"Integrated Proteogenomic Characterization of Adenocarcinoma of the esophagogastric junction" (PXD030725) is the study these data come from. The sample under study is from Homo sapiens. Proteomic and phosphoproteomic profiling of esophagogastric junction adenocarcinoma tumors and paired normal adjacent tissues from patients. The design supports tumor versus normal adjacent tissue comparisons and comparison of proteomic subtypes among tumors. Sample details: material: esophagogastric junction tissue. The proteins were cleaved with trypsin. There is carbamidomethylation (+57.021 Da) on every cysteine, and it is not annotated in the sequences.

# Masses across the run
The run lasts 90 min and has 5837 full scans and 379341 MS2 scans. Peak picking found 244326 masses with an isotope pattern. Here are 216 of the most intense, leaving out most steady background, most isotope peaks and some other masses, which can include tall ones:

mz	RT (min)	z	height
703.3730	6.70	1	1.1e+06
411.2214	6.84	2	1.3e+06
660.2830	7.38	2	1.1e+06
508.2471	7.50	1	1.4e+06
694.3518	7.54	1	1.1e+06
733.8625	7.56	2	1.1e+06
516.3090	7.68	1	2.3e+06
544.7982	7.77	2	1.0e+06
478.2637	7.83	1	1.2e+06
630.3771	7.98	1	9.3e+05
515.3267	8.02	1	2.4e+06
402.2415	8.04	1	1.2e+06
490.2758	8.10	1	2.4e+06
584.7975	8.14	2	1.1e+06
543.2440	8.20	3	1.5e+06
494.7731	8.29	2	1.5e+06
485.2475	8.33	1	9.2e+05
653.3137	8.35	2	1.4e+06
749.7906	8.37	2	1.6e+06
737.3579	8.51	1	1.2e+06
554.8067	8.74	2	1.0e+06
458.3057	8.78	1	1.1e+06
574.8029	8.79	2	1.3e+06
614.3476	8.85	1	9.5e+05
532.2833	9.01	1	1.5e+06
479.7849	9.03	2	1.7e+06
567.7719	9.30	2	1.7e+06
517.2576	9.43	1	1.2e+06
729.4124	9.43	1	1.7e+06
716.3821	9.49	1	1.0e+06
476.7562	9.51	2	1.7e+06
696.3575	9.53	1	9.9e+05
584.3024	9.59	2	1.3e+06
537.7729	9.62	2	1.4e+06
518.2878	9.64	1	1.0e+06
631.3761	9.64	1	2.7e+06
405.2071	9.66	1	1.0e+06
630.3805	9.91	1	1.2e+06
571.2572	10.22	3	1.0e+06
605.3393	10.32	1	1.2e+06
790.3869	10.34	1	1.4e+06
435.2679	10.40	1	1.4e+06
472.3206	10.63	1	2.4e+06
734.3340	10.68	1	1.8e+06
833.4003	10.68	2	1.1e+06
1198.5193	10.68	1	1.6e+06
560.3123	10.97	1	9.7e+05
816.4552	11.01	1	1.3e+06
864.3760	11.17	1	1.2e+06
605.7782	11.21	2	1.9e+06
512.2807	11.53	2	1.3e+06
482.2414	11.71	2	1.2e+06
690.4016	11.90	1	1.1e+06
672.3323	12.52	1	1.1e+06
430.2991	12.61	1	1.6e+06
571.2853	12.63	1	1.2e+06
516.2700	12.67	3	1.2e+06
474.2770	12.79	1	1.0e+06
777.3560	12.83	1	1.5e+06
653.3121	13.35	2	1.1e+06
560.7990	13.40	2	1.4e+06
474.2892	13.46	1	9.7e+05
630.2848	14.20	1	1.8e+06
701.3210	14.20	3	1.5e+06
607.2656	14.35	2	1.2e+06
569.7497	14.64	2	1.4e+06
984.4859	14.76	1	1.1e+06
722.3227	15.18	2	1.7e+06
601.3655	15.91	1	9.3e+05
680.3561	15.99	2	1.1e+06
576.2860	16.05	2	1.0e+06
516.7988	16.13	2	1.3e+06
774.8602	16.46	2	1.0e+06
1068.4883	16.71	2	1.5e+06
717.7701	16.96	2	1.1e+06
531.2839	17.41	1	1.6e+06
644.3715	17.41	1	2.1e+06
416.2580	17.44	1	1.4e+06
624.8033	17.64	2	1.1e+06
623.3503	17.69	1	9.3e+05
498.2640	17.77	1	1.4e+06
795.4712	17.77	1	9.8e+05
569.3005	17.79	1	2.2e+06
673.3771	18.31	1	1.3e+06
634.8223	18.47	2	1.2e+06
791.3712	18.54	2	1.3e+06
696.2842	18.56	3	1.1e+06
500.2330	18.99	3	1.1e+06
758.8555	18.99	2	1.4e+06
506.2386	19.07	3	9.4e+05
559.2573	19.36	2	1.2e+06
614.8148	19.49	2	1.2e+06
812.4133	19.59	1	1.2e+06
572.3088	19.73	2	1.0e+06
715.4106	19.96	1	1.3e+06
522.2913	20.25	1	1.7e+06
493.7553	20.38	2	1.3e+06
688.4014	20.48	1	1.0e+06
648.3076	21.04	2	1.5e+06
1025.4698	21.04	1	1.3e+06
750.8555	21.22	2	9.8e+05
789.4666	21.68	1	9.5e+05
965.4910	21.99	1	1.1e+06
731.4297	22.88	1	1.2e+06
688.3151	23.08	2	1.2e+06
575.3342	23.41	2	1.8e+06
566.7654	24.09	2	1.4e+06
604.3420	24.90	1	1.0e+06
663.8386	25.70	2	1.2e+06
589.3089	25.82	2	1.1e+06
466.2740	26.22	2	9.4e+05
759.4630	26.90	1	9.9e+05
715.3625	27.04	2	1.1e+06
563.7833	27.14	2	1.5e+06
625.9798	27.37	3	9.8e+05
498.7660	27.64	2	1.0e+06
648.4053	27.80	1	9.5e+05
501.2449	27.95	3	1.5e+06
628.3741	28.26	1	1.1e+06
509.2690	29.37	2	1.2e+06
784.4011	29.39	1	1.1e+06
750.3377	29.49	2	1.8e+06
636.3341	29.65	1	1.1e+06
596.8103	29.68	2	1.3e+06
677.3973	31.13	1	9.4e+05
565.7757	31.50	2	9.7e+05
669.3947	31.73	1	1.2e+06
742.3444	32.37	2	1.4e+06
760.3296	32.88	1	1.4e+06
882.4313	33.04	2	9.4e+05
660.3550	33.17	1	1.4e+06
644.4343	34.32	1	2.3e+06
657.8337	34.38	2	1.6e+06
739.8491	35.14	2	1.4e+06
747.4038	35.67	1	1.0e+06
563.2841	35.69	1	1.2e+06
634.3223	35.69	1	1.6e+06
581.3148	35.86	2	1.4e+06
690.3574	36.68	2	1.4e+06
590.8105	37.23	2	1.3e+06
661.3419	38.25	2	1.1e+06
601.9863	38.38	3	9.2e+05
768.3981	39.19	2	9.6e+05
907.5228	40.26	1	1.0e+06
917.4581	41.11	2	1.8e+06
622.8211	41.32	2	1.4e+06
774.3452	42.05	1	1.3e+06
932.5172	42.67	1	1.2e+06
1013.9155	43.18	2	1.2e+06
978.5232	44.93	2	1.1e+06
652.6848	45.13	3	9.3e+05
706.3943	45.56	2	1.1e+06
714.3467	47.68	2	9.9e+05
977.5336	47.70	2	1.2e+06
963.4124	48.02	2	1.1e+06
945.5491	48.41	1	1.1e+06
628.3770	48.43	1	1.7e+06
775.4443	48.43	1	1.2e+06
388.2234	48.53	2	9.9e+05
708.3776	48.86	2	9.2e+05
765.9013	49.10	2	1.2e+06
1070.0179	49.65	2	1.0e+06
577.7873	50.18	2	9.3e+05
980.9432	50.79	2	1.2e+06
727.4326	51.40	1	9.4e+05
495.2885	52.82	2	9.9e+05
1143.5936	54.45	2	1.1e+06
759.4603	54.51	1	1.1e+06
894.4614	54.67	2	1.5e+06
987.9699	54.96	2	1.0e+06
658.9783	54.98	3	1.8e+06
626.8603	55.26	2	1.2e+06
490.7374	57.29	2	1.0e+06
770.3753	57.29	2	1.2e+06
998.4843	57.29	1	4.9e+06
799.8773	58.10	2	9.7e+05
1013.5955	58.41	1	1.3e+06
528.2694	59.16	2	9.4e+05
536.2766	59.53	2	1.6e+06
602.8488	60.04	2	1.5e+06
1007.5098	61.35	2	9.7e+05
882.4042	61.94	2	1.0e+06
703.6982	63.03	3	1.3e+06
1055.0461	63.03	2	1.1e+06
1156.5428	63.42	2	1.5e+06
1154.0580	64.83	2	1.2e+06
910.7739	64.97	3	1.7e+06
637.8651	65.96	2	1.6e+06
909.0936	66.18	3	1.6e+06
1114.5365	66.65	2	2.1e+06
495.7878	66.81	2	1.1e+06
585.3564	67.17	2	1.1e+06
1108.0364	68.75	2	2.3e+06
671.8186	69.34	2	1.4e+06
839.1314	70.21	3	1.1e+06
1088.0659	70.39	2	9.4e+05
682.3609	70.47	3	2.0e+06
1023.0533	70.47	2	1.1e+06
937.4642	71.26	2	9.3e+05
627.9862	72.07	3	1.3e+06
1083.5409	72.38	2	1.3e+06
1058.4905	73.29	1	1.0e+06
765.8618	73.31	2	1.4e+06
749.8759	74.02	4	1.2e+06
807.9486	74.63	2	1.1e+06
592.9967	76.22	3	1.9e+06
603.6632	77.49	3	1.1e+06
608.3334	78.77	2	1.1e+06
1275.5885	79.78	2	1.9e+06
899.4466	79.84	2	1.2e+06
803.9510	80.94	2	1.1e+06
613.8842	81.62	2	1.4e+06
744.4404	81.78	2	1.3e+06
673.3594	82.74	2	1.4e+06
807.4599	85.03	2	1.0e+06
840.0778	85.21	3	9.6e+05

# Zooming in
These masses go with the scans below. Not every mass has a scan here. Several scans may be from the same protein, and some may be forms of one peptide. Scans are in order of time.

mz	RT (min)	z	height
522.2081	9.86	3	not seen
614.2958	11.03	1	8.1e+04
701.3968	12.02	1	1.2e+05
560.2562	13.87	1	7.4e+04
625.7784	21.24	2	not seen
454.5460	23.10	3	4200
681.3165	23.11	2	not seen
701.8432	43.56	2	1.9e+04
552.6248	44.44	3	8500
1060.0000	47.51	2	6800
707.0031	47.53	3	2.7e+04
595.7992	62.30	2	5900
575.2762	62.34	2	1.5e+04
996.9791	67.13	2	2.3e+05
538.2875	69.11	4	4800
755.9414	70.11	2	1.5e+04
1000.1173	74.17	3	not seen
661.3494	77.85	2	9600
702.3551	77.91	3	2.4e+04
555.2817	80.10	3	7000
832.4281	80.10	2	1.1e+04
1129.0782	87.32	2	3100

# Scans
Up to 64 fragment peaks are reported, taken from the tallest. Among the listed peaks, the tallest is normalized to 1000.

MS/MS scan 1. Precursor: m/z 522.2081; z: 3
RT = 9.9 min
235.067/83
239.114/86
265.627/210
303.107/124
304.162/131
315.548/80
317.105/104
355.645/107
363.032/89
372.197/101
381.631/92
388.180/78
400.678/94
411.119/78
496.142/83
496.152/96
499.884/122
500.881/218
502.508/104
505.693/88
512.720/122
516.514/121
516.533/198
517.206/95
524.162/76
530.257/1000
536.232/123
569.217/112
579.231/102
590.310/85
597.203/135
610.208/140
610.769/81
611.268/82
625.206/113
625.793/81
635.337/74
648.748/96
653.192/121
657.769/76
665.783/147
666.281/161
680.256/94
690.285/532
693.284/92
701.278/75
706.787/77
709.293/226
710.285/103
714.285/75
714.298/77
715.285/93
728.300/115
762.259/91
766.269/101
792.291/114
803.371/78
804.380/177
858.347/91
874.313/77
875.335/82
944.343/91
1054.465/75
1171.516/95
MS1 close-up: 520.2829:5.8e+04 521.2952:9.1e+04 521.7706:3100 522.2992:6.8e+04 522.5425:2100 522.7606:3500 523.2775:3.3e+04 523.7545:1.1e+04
Peak identities:
| m/z | ion |
|---|---|
| 304.16 | y2 +ER |
| 530.26 | y4 +PE |
| 265.63 | y4²⁺ |
| 690.29 | y5 +C |
| 803.37 | y6 +L |
| 665.78 | y10²⁺ |
| 709.29 | y11²⁺ +S |
| 496.15 | b4 |
| 317.11 | b5²⁺ +H |
| 762.26 | b6 +E |
| 381.63 | b6²⁺ |
| 875.34 | b7 +L |
| 569.22 | b5-CH4SO |
| 500.88 | p-CH4SO³⁺ |
| 516.53 | p-NH3³⁺ |
| 666.28 | y10²⁺ M+1 |
Peptide: M[Oxidation]SCTHELCPEER
How sure: firm, 99%
Source protein: Nck-associated protein 1 (NCKAP1, Q9Y2A7)

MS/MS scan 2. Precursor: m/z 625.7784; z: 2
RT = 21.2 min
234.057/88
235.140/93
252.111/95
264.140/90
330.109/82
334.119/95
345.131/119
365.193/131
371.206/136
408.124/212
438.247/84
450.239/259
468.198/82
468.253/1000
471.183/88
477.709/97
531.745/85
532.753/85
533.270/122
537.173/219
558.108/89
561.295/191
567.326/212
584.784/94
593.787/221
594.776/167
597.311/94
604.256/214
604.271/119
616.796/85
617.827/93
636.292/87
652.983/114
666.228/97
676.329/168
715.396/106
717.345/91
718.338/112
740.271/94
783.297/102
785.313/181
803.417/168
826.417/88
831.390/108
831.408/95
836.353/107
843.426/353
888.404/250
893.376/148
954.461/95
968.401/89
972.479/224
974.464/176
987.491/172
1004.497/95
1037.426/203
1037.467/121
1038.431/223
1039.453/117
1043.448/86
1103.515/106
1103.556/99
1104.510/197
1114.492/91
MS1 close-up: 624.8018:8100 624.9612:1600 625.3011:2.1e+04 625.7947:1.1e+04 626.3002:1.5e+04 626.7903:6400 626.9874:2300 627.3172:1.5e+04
Peak identities:
| m/z | ion |
|---|---|
| 371.21 | y3 +HSK |
| 468.25 | y4 +P |
| 567.33 | y5 +V |
| 843.43 | y7 +EF |
| 972.48 | y8 +E |
| 1103.52 | y9 +M |
| 408.12 | b3 +M[Oxidation]ME |
| 537.17 | b4 +E |
| 783.30 | b6 +FV |
| 450.24 | y4-H2O |
| 826.42 | y7-NH3 |
| 954.46 | y8-H2O |
| 666.23 | b5-H2O |
Peptide: M[Oxidation]MEEFVPHSK
How sure: good, 95%
Source protein: Nck-associated protein 1 (NCKAP1, Q9Y2A7)

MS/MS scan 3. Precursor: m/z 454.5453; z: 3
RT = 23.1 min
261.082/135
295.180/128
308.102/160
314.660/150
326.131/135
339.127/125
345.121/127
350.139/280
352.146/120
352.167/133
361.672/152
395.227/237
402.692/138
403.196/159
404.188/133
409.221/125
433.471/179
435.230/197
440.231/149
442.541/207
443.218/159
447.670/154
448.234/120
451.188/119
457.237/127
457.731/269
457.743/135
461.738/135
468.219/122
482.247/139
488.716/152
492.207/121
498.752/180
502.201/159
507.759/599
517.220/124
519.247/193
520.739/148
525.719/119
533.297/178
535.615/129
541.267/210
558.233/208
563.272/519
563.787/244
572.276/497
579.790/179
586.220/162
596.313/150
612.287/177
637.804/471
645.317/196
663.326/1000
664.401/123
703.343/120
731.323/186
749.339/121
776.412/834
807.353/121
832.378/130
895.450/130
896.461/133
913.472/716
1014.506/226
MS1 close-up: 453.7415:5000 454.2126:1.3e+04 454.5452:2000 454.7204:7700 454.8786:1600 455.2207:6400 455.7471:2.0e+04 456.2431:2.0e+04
Peak identities:
| m/z | ion |
|---|---|
| 395.23 | y3 +TFK |
| 663.33 | y5 +MH |
| 776.41 | y6 +I |
| 913.47 | y7 +H |
| 457.24 | y7²⁺ |
| 1014.51 | y8 +T |
| 507.76 | y8²⁺ |
| 572.28 | y9²⁺ +E |
| 637.80 | y10²⁺ +M |
| 586.22 | b5 |
| 645.32 | y5-H2O |
| 895.45 | y7-H2O |
| 896.46 | y7-NH3 |
| 448.23 | y7-H2O²⁺ |
| 498.75 | y8-H2O²⁺ |
| 563.27 | y9-H2O²⁺ |
| 525.72 | b9-H2O²⁺ |
| 558.23 | a5 |
| 517.22 | int(MHTF) |
| 519.25 | int(HIMH) |
| 457.74 | y7²⁺ M+1 |
Peptide: SMETHIMHTFK
How sure: firm, 99%
Source protein: Riboflavin kinase (RFK, Q969G6)

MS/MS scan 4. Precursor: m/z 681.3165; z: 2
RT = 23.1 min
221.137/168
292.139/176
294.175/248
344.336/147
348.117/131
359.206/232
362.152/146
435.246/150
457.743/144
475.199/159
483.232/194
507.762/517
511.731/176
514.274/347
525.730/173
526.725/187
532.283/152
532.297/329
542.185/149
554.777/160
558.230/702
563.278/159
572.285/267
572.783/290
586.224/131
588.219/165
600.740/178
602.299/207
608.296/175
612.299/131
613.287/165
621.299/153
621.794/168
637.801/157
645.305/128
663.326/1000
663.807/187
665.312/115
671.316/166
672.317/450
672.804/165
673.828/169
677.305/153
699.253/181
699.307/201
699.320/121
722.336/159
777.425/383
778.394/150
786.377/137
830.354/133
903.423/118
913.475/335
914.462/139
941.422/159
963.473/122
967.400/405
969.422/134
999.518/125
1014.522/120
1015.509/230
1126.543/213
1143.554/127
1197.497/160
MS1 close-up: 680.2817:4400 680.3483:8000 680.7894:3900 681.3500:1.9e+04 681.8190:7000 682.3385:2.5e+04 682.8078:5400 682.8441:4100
Same neutral mass as scan 3, in a different charge state and at about the same time. The peaks in common include scan 3's b5, y5, y7, y8, y8²⁺, y9²⁺ and y10²⁺.
Peak identities:
| m/z | ion |
|---|---|
| 294.18 | y2 +FK |
| 532.28 | y4 +HT |
| 663.33 | y5 +M |
| 913.48 | y7 +HI |
| 1014.52 | y8 +T |
| 507.76 | y8²⁺ |
| 1143.55 | y9 +E |
| 572.29 | y9²⁺ |
| 637.80 | y10²⁺ +M |
| 348.12 | b3 +SME |
| 586.22 | b5 +TH |
| 699.31 | b6 +I |
| 830.35 | b7 +M |
| 967.40 | b8 +H |
| 514.27 | y4-H2O |
| 645.31 | y5-H2O |
| 1126.54 | y9-NH3 |
| 563.28 | y9-H2O²⁺ |
| 475.20 | b8-H2O²⁺ |
| 525.73 | b9-H2O²⁺ |
| 1197.50 | b10-H2O |
| 558.23 | a5 |
| 671.32 | a6 |
| 672.32 | p-H2O²⁺ |
| 672.80 | p-NH3²⁺ |
| 572.78 | y9²⁺ M+1 |
Peptide: SMETHIMHTFK
How sure: firm, 99%
Source protein: Riboflavin kinase (RFK, Q969G6)

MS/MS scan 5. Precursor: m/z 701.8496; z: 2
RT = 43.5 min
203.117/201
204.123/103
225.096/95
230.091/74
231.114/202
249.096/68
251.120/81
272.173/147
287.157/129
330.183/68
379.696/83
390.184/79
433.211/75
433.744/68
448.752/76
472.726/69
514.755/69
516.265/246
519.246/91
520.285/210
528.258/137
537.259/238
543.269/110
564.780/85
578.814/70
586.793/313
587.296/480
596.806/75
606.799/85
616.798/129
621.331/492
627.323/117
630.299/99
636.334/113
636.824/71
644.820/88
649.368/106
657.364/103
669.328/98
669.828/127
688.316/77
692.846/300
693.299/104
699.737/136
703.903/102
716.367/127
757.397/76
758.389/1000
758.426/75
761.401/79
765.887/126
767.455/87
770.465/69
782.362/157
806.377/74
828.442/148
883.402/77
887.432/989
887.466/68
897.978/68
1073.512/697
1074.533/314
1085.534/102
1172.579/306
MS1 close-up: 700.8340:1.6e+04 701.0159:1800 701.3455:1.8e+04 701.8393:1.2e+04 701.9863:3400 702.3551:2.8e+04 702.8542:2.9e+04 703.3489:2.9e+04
Peak identities:
| m/z | ion |
|---|---|
| 272.17 | y2 +PR |
| 520.29 | y4 +FT |
| 621.33 | y5 +T |
| 758.39 | y6 +H |
| 379.70 | y6²⁺ |
| 887.43 | y7 +E |
| 1073.51 | y8 +W |
| 537.26 | y8²⁺ |
| 1172.58 | y9 +V |
| 586.79 | y9²⁺ |
| 231.11 | b2 +MV |
| 330.18 | b3 +V |
| 516.27 | b4 +W |
| 782.36 | b6 +EH |
| 883.40 | b7 +T |
| 528.26 | y8-H2O²⁺ |
| 627.32 | y10-H2O²⁺ |
| 692.85 | p-H2O²⁺ |
Peptide: MVVWEHTFTPR
How sure: firm, 99%
Source protein: Nck-associated protein 1 (NCKAP1, Q9Y2A7)

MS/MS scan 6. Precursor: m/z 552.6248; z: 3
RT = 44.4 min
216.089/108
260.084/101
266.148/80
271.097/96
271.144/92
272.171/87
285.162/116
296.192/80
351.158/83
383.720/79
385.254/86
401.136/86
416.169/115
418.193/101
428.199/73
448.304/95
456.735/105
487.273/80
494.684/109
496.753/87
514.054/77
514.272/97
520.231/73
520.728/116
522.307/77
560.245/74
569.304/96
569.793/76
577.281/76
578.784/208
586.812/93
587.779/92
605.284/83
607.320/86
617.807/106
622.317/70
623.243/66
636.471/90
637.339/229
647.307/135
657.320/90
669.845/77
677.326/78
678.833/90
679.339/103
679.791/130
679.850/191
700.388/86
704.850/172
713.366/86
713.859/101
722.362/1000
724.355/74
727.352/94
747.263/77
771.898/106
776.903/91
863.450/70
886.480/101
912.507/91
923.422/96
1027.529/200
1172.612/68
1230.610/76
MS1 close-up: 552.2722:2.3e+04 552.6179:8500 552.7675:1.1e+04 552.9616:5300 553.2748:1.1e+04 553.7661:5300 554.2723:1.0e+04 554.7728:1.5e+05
Peak identities:
| m/z | ion |
|---|---|
| 272.17 | y2 +PR |
| 385.25 | y3 +I |
| 522.31 | y4 +H |
| 637.34 | y5 +D |
| 912.51 | y7 +FK |
| 1027.53 | y8 +D |
| 514.27 | y8²⁺ |
| 578.78 | y9²⁺ +E |
| 722.36 | y12²⁺ +SSI |
| 771.90 | y13²⁺ +V |
| 669.85 | y11-H2O²⁺ |
| 713.37 | y12-H2O²⁺ |
Peptide: LVSSIEDFKDHIPR
How sure: firm, 99%
Source protein: Nck-associated protein 1 (NCKAP1, Q9Y2A7)

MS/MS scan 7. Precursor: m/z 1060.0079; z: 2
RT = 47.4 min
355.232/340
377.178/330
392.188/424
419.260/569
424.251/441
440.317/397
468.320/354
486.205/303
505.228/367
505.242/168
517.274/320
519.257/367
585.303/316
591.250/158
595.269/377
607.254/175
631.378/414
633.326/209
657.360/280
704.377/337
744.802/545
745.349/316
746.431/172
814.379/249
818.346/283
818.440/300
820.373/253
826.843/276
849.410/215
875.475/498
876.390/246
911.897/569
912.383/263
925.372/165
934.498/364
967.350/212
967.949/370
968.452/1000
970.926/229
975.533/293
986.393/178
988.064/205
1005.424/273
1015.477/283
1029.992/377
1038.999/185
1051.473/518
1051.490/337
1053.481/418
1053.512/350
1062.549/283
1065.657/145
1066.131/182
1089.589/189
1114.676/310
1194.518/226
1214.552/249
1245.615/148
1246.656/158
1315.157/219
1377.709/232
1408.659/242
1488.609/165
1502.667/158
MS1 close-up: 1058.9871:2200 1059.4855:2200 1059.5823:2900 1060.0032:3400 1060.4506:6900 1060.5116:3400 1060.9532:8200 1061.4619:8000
Peak identities:
| m/z | ion |
|---|---|
| 377.18 | y3 +SDR |
| 505.24 | y5 +GA |
| 1488.61 | y13 |
| 967.95 | y17²⁺ |
| 355.23 | b4 |
| 468.32 | b5 +L |
| 631.38 | b6 +Y |
| 1245.62 | b11 |
| 986.39 | y9-NH3 |
| 1194.52 | y11-NH3 |
| 1015.48 | y18-H2O²⁺ |
| 1051.49 | p-NH3²⁺ |
Peptide: AIIGLYNYAHEMTHGASDR
How sure: good, 90%
Source protein: Nck-associated protein 1 (NCKAP1, Q9Y2A7)

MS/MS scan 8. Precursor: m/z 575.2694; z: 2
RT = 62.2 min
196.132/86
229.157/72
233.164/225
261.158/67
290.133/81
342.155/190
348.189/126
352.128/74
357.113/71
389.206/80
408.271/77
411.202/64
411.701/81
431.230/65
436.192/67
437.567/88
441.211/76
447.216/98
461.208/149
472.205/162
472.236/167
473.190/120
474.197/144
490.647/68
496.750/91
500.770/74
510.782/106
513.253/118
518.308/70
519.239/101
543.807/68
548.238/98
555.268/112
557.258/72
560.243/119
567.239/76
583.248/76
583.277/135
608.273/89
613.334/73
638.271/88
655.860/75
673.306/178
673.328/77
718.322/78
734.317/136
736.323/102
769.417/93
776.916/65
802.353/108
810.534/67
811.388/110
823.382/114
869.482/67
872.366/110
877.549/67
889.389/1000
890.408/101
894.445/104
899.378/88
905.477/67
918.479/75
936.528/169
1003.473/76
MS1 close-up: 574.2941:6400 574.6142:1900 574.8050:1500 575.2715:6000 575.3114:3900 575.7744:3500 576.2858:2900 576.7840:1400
Peak identities:
| m/z | ion |
|---|---|
| 342.16 | y2 +WH |
| 473.19 | y3 +M |
| 673.31 | y5 +SL |
| 802.35 | y6 +E |
| 889.39 | y7 +S |
| 261.16 | b2 +FL |
| 348.19 | b3 +S |
| 436.19 | y7-H2O²⁺ |
| 233.16 | a2 |
| 461.21 | int(ESLM) |
Peptide: FLSESLMWH
How sure: firm, 98%
Source protein: Nck-associated protein 1 (NCKAP1, Q9Y2A7)

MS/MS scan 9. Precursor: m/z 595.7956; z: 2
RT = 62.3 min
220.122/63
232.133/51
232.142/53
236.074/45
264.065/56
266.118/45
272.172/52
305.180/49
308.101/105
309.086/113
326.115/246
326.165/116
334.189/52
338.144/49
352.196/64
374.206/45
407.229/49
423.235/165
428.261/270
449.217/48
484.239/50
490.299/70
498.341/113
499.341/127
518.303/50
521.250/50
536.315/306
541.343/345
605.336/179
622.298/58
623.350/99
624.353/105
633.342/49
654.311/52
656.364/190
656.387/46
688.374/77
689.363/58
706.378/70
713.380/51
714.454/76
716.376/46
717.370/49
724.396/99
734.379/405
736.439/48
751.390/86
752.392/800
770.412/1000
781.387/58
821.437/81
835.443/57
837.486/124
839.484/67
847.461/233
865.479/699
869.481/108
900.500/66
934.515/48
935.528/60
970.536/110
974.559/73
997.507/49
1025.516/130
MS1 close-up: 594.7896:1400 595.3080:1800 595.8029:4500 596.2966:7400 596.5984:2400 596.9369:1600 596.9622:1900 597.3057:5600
Peak identities:
| m/z | ion |
|---|---|
| 326.12 | y2 +CF |
| 352.20 | b3 +LHT |
| 423.24 | b4 +A |
| 536.32 | b5 +L |
| 623.35 | b6 +S |
| 752.39 | b7 +E |
| 865.48 | b8 +L |
| 1025.52 | b9 +C |
| 334.19 | b3-H2O |
| 518.30 | b5-H2O |
| 605.34 | b6-H2O |
| 734.38 | b7-H2O |
| 847.46 | b8-H2O |
| 724.40 | a7 |
| 837.49 | a8 |
| 997.51 | a9 |
Peptide: LHTALSELCF
How sure: firm, 99%
Source protein: Nck-associated protein 1 (NCKAP1, Q9Y2A7)

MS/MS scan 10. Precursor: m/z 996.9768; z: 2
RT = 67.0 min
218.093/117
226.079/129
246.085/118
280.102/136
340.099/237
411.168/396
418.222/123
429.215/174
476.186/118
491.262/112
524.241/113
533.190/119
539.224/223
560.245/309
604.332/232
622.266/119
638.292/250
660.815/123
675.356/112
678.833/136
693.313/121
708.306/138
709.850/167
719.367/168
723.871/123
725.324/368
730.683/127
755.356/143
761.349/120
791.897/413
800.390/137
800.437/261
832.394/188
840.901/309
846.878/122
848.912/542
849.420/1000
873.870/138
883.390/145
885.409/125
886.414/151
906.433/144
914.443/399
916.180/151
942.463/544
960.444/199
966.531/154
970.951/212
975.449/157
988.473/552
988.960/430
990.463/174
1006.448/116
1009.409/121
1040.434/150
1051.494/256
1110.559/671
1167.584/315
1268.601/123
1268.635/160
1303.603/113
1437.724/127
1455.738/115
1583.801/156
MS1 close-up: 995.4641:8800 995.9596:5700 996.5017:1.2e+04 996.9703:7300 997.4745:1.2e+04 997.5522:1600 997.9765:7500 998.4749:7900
Peak identities: nothing assigned
Peptide: none found

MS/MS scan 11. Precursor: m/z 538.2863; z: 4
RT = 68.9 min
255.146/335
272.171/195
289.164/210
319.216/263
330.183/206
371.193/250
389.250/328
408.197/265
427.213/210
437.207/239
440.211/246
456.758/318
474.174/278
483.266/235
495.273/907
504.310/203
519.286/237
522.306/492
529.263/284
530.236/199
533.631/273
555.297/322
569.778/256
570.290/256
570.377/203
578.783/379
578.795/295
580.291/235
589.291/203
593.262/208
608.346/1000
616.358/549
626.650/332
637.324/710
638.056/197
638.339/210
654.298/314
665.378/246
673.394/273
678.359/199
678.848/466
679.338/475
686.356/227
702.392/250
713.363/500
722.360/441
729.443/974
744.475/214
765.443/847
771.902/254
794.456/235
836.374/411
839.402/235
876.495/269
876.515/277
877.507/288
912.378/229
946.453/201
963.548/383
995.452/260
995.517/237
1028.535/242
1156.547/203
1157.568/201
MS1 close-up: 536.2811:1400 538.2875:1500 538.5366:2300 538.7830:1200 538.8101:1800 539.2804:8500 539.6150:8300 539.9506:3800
Relative to scan 6, this peptide measures about 494.26 Da heavier. The peaks in common include scan 6's y2, y4, y9²⁺, y12²⁺ and y13²⁺.
Peak identities:
| m/z | ion |
|---|---|
| 272.17 | y2 +PR |
| 522.31 | y4 +HI |
| 765.44 | y6 +KD |
| 456.76 | y7²⁺ +F |
| 578.80 | y9²⁺ +ED |
| 678.85 | y11²⁺ +SI |
| 722.36 | y12²⁺ +S |
| 771.90 | y13²⁺ +V |
| 495.27 | b4 |
| 608.35 | b5 +L |
| 794.46 | b7 +VS |
| 589.29 | b15³⁺ |
| 255.15 | y2-NH3 |
| 569.78 | y9-H2O²⁺ |
| 713.36 | y12-H2O²⁺ |
Peptide: HIPFLVSSIEDFKDHIPR
How sure: firm, 99%
Source protein: Nck-associated protein 1 (NCKAP1, Q9Y2A7)

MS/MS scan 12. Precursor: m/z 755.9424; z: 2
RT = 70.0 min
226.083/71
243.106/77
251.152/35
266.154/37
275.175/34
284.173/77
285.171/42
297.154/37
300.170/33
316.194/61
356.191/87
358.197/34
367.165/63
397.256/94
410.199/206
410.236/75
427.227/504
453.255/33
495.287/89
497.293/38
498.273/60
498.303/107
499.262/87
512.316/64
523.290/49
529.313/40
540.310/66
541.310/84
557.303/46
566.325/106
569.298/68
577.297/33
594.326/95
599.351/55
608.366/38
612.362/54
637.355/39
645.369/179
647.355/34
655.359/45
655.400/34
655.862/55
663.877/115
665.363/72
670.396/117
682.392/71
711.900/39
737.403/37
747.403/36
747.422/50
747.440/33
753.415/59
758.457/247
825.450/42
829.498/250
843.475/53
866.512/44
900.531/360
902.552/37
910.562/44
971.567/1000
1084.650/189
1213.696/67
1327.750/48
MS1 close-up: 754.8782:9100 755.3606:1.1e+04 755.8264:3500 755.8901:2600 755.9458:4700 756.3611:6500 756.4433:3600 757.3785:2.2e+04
Peak identities:
| m/z | ion |
|---|---|
| 284.17 | y2 +HK |
| 397.26 | y3 +I |
| 498.30 | y4 +T |
| 645.37 | y5 +F |
| 758.46 | y6 +L |
| 829.50 | y7 +A |
| 900.53 | y8 +A |
| 971.57 | y9 +A |
| 1084.65 | y10 +I |
| 663.88 | y12²⁺ +NQ |
| 427.23 | b4 |
| 540.31 | b5 +I |
| 682.39 | b7 +AA |
| 753.42 | b8 +A |
| 866.51 | b9 +L |
| 655.36 | y12-NH3²⁺ |
| 711.90 | y13-NH3²⁺ |
| 410.20 | b4-NH3 |
| 523.29 | b5-NH3 |
| 594.33 | b6-NH3 |
| 665.36 | b7-NH3 |
| 512.32 | a5 |
| 747.42 | p-NH3²⁺ |
| 251.15 | int(IH) |
| 356.19 | int(INQ) |
| 655.86 | y12-NH3²⁺ M+1 |
Peptide: AINQIAAALFTIHK
How sure: firm, 99%
Source protein: Nck-associated protein 1 (NCKAP1, Q9Y2A7)

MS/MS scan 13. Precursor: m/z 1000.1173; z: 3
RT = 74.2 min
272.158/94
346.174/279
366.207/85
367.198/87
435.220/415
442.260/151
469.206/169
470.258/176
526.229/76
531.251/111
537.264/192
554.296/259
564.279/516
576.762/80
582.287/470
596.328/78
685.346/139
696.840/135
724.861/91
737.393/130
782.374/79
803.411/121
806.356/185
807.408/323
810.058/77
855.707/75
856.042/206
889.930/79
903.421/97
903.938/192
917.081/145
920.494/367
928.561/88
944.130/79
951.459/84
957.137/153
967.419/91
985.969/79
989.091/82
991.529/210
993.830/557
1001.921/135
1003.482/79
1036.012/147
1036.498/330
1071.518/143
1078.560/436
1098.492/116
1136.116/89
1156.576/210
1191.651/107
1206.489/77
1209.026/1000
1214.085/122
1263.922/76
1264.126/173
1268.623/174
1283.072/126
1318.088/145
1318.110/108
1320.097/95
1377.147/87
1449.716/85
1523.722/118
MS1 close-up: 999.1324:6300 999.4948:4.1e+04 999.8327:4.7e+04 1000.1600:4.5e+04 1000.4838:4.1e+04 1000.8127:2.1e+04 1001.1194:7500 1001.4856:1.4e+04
Peak identities:
| m/z | ion |
|---|---|
| 967.42 | y15²⁺ |
| 1209.03 | y19²⁺ |
| 1318.09 | y21²⁺ +AF |
| 435.22 | b4 |
| 582.29 | b5 +F |
| 1098.49 | b18²⁺ |
| 526.23 | y8-H2O²⁺ |
| 576.76 | y9-H2O²⁺ |
| 346.17 | b3-H2O |
| 564.28 | b5-H2O |
| 782.37 | b13-H2O²⁺ |
| 554.30 | a5 |
| 272.16 | int(SIA) |
Peptide: YSIAFPLLCTHFMSCTHELCPEER
How sure: tentative, 60%
Source protein: Nck-associated protein 1 (NCKAP1, Q9Y2A7), if the peptide is right
Probably co-isolated: VADALTNAVAHVDDMPNALSALSDLHAHK (3+, m/z 999.50): b5 470.26, y7 807.41, y8 920.49, y9 991.53, y10 1078.56, y11 1191.65, b15 1523.72

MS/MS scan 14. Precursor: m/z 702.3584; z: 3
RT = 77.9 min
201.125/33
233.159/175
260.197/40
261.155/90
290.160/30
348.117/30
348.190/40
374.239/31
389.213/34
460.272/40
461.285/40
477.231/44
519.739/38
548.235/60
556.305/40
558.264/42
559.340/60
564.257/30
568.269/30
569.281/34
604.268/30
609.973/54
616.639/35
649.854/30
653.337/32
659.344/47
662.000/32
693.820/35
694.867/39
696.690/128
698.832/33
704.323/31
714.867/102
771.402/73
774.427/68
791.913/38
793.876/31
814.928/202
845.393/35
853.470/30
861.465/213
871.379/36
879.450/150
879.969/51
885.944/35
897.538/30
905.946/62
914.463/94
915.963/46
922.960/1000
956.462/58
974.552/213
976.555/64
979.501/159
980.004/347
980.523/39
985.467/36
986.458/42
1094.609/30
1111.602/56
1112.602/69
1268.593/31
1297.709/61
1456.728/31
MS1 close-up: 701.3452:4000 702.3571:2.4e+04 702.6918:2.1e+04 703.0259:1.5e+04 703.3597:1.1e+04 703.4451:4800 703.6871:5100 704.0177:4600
Relative to scan 8, this peptide measures about 955.53 Da heavier. The peaks in common include that scan's b2 and b3. Moved by the same mass: scan 8's y2 to 1297.71 (y11 here).
Peak identities:
| m/z | ion |
|---|---|
| 260.20 | y2 +LK |
| 460.27 | y4 +AE |
| 559.34 | y5 +V |
| 774.43 | y7 +SQ |
| 861.47 | y8 +S |
| 974.55 | y9 +I |
| 1111.60 | y10 +H |
| 556.31 | y10²⁺ |
| 1297.71 | y11 +W |
| 714.87 | y12²⁺ +M |
| 771.40 | y13²⁺ +L |
| 814.93 | y14²⁺ +S |
| 879.45 | y15²⁺ +E |
| 922.96 | y16²⁺ +S |
| 979.50 | y17²⁺ +L |
| 653.34 | y17³⁺ |
| 261.16 | b2 +FL |
| 348.19 | b3 +S |
| 477.23 | b4 +E |
| 564.26 | b5 +S |
| 980.00 | b17²⁺ |
| 914.46 | y16-NH3²⁺ |
| 659.34 | b6-H2O |
| 233.16 | a2 |
| 696.69 | p-NH3³⁺ |
| 568.27 | int(LMWH) |
| 1112.60 | y10 M+1 |
Peptide: FLSESLMWHISSQVAELK
How sure: firm, 99%
Source protein: Nck-associated protein 1 (NCKAP1, Q9Y2A7)

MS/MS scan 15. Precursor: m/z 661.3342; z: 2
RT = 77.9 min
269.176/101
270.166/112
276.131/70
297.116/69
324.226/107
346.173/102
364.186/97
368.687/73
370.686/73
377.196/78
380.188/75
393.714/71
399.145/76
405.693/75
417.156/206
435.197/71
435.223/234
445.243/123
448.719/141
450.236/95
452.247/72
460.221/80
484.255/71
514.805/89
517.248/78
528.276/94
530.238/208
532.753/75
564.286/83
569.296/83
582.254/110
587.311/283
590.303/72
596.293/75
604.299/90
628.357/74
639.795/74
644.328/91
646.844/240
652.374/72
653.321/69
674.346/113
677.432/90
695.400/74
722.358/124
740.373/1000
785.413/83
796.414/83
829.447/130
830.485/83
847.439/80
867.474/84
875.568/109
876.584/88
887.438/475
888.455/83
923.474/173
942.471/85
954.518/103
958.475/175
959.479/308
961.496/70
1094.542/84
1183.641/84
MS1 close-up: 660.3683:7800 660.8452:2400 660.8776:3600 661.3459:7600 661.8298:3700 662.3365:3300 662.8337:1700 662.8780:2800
Peak identities:
| m/z | ion |
|---|---|
| 417.16 | y3 +CTH |
| 530.24 | y4 +L |
| 740.37 | y6 +PL |
| 370.69 | y6²⁺ |
| 887.44 | y7 +F |
| 958.48 | y8 +A |
| 364.19 | b3 +YSI |
| 435.22 | b4 +A |
| 399.15 | y3-H2O |
| 722.36 | y6-H2O |
| 346.17 | b3-H2O |
| 564.29 | b5-H2O |
| 324.23 | int(PLL) |
| 484.26 | int(PLLC) |
Peptide: YSIAFPLLCTH
How sure: firm, 99%
Source protein: Nck-associated protein 1 (NCKAP1, Q9Y2A7)

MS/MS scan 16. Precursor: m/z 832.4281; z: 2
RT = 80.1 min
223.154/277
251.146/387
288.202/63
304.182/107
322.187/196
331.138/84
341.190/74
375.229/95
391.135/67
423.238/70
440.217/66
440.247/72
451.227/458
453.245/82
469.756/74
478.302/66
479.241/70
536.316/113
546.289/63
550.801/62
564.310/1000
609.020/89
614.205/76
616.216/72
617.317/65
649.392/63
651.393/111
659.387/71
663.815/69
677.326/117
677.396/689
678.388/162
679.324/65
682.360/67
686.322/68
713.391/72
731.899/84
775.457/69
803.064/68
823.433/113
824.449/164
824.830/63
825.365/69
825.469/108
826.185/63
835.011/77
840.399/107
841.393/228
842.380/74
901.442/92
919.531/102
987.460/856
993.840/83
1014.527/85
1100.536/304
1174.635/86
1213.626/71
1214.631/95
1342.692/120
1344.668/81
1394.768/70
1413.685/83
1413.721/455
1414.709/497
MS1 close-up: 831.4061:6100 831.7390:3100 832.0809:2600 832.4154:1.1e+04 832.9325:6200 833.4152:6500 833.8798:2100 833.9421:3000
Peak identities:
| m/z | ion |
|---|---|
| 288.20 | y2 +LR |
| 546.29 | y4 +EE |
| 677.33 | y5 +M |
| 840.40 | y6 +Y |
| 987.46 | y7 +F |
| 1100.54 | y8 +I |
| 1213.63 | y9 +L |
| 1342.69 | y10 +E |
| 1413.72 | y11 +A |
| 251.15 | b2 +HI |
| 322.19 | b3 +A |
| 451.23 | b4 +E |
| 564.31 | b5 +L |
| 677.40 | b6 +I |
| 304.18 | b3-H2O |
| 659.39 | b6-H2O |
| 223.15 | a2 |
| 536.32 | a5 |
| 823.43 | p-H2O²⁺ |
| 1214.63 | y9 M+1 |
Peptide: HIAELIFYMEELR
How sure: firm, 99%
Source protein: Nck-associated protein 1 (NCKAP1, Q9Y2A7)

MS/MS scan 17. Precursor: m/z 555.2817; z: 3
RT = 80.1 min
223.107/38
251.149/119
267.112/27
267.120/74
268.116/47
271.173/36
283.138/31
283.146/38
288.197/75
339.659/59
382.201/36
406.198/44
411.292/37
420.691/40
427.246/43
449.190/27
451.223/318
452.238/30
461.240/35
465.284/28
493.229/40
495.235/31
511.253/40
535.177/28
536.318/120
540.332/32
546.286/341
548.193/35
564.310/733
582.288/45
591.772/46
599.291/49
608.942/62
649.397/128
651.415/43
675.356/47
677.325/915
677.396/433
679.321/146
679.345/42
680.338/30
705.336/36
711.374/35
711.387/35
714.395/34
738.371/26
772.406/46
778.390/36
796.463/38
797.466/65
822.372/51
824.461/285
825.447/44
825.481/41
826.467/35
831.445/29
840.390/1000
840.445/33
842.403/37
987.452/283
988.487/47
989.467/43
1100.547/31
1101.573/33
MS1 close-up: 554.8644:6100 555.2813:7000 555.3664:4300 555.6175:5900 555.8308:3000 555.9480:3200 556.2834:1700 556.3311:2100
The same neutral mass as scan 16, in a different charge state and at about the same time. Shared peaks include that scan's b4, b5, b6, y4, y5, y6, y7 and y8.
Peak identities:
| m/z | ion |
|---|---|
| 546.29 | y4 |
| 677.33 | y5 +M |
| 840.39 | y6 +Y |
| 987.45 | y7 +F |
| 1100.55 | y8 +I |
| 251.15 | b2 +HI |
| 451.22 | b4 +AE |
| 564.31 | b5 +L |
| 677.40 | b6 +I |
| 824.46 | b7 +F |
| 271.17 | y2-NH3 |
| 822.37 | y6-H2O |
| 536.32 | a5 |
| 649.40 | a6 |
| 796.46 | a7 |
Peptide: HIAELIFYMEELR
How sure: firm, 99%
Source protein: Nck-associated protein 1 (NCKAP1, Q9Y2A7)

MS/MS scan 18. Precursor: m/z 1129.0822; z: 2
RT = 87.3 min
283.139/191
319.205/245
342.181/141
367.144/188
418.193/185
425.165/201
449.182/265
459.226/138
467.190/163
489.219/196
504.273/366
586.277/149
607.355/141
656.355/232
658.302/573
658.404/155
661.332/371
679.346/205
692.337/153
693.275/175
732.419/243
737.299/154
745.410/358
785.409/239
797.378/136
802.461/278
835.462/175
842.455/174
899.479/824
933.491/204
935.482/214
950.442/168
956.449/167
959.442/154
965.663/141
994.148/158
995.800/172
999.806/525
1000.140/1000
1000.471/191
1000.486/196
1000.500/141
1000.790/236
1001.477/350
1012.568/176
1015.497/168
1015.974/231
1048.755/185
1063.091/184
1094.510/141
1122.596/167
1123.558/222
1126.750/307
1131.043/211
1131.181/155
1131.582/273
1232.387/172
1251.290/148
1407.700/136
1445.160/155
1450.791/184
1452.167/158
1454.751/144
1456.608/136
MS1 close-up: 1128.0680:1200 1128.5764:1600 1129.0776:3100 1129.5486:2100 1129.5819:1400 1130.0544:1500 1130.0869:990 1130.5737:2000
Peak identities:
| m/z | ion |
|---|---|
| 504.27 | y4 |
| 745.41 | y6 +QI |
| 467.19 | b4 |
| 679.35 | b6 +VL |
| 449.18 | b4-H2O |
| 661.33 | b6-H2O |
Peptide: AYMTVLQSIENYVQIDITR
How sure: tentative, 60%
Close rivals: TVGGILDFYMFLGPTPEVATK with an M+1 precursor (speculative, 15%)
The fragments do not clearly separate these candidates.
Source protein: Nck-associated protein 1 (NCKAP1, Q9Y2A7), if the peptide is right

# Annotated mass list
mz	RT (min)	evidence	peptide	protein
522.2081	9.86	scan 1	M[Oxidation]SCTHELCPEER	NCKAP1
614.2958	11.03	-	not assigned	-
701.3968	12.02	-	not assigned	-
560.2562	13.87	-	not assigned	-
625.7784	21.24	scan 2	M[Oxidation]MEEFVPHSK	NCKAP1
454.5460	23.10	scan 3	SMETHIMHTFK	RFK
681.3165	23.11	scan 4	SMETHIMHTFK	RFK
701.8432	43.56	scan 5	MVVWEHTFTPR	NCKAP1
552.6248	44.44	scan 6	LVSSIEDFKDHIPR	NCKAP1
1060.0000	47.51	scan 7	AIIGLYNYAHEMTHGASDR	NCKAP1
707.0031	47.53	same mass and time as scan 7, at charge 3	AIIGLYNYAHEMTHGASDR	NCKAP1
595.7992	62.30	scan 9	LHTALSELCF	NCKAP1
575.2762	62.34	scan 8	FLSESLMWH	NCKAP1
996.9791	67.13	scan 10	not assigned	-
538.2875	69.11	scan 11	HIPFLVSSIEDFKDHIPR	NCKAP1
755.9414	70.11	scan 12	AINQIAAALFTIHK	NCKAP1
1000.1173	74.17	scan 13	YSIAFPLLCTHFMSCTHELCPEER (uncertain)	NCKAP1, if the peptide is right
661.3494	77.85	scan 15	YSIAFPLLCTH	NCKAP1
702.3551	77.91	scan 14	FLSESLMWHISSQVAELK	NCKAP1
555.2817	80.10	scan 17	HIAELIFYMEELR	NCKAP1
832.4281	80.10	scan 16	HIAELIFYMEELR	NCKAP1
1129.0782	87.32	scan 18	AYMTVLQSIENYVQIDITR (uncertain)	NCKAP1, if the peptide is right

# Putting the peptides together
- Scans 1, 2, 5, 6, 7, 8, 9, 11, 12, 14, 15, 16 and 17: 12 peptides of Nck-associated protein 1 (NCKAP1, Q9Y2A7). These scans cover residues 155-173, 192-201, 404-416, 565-575, 577-588, 678-687, 695-705, 850-867, 931-948 and 1035-1048 of its 1128 residues. Scans 13 and 18 may belong here too.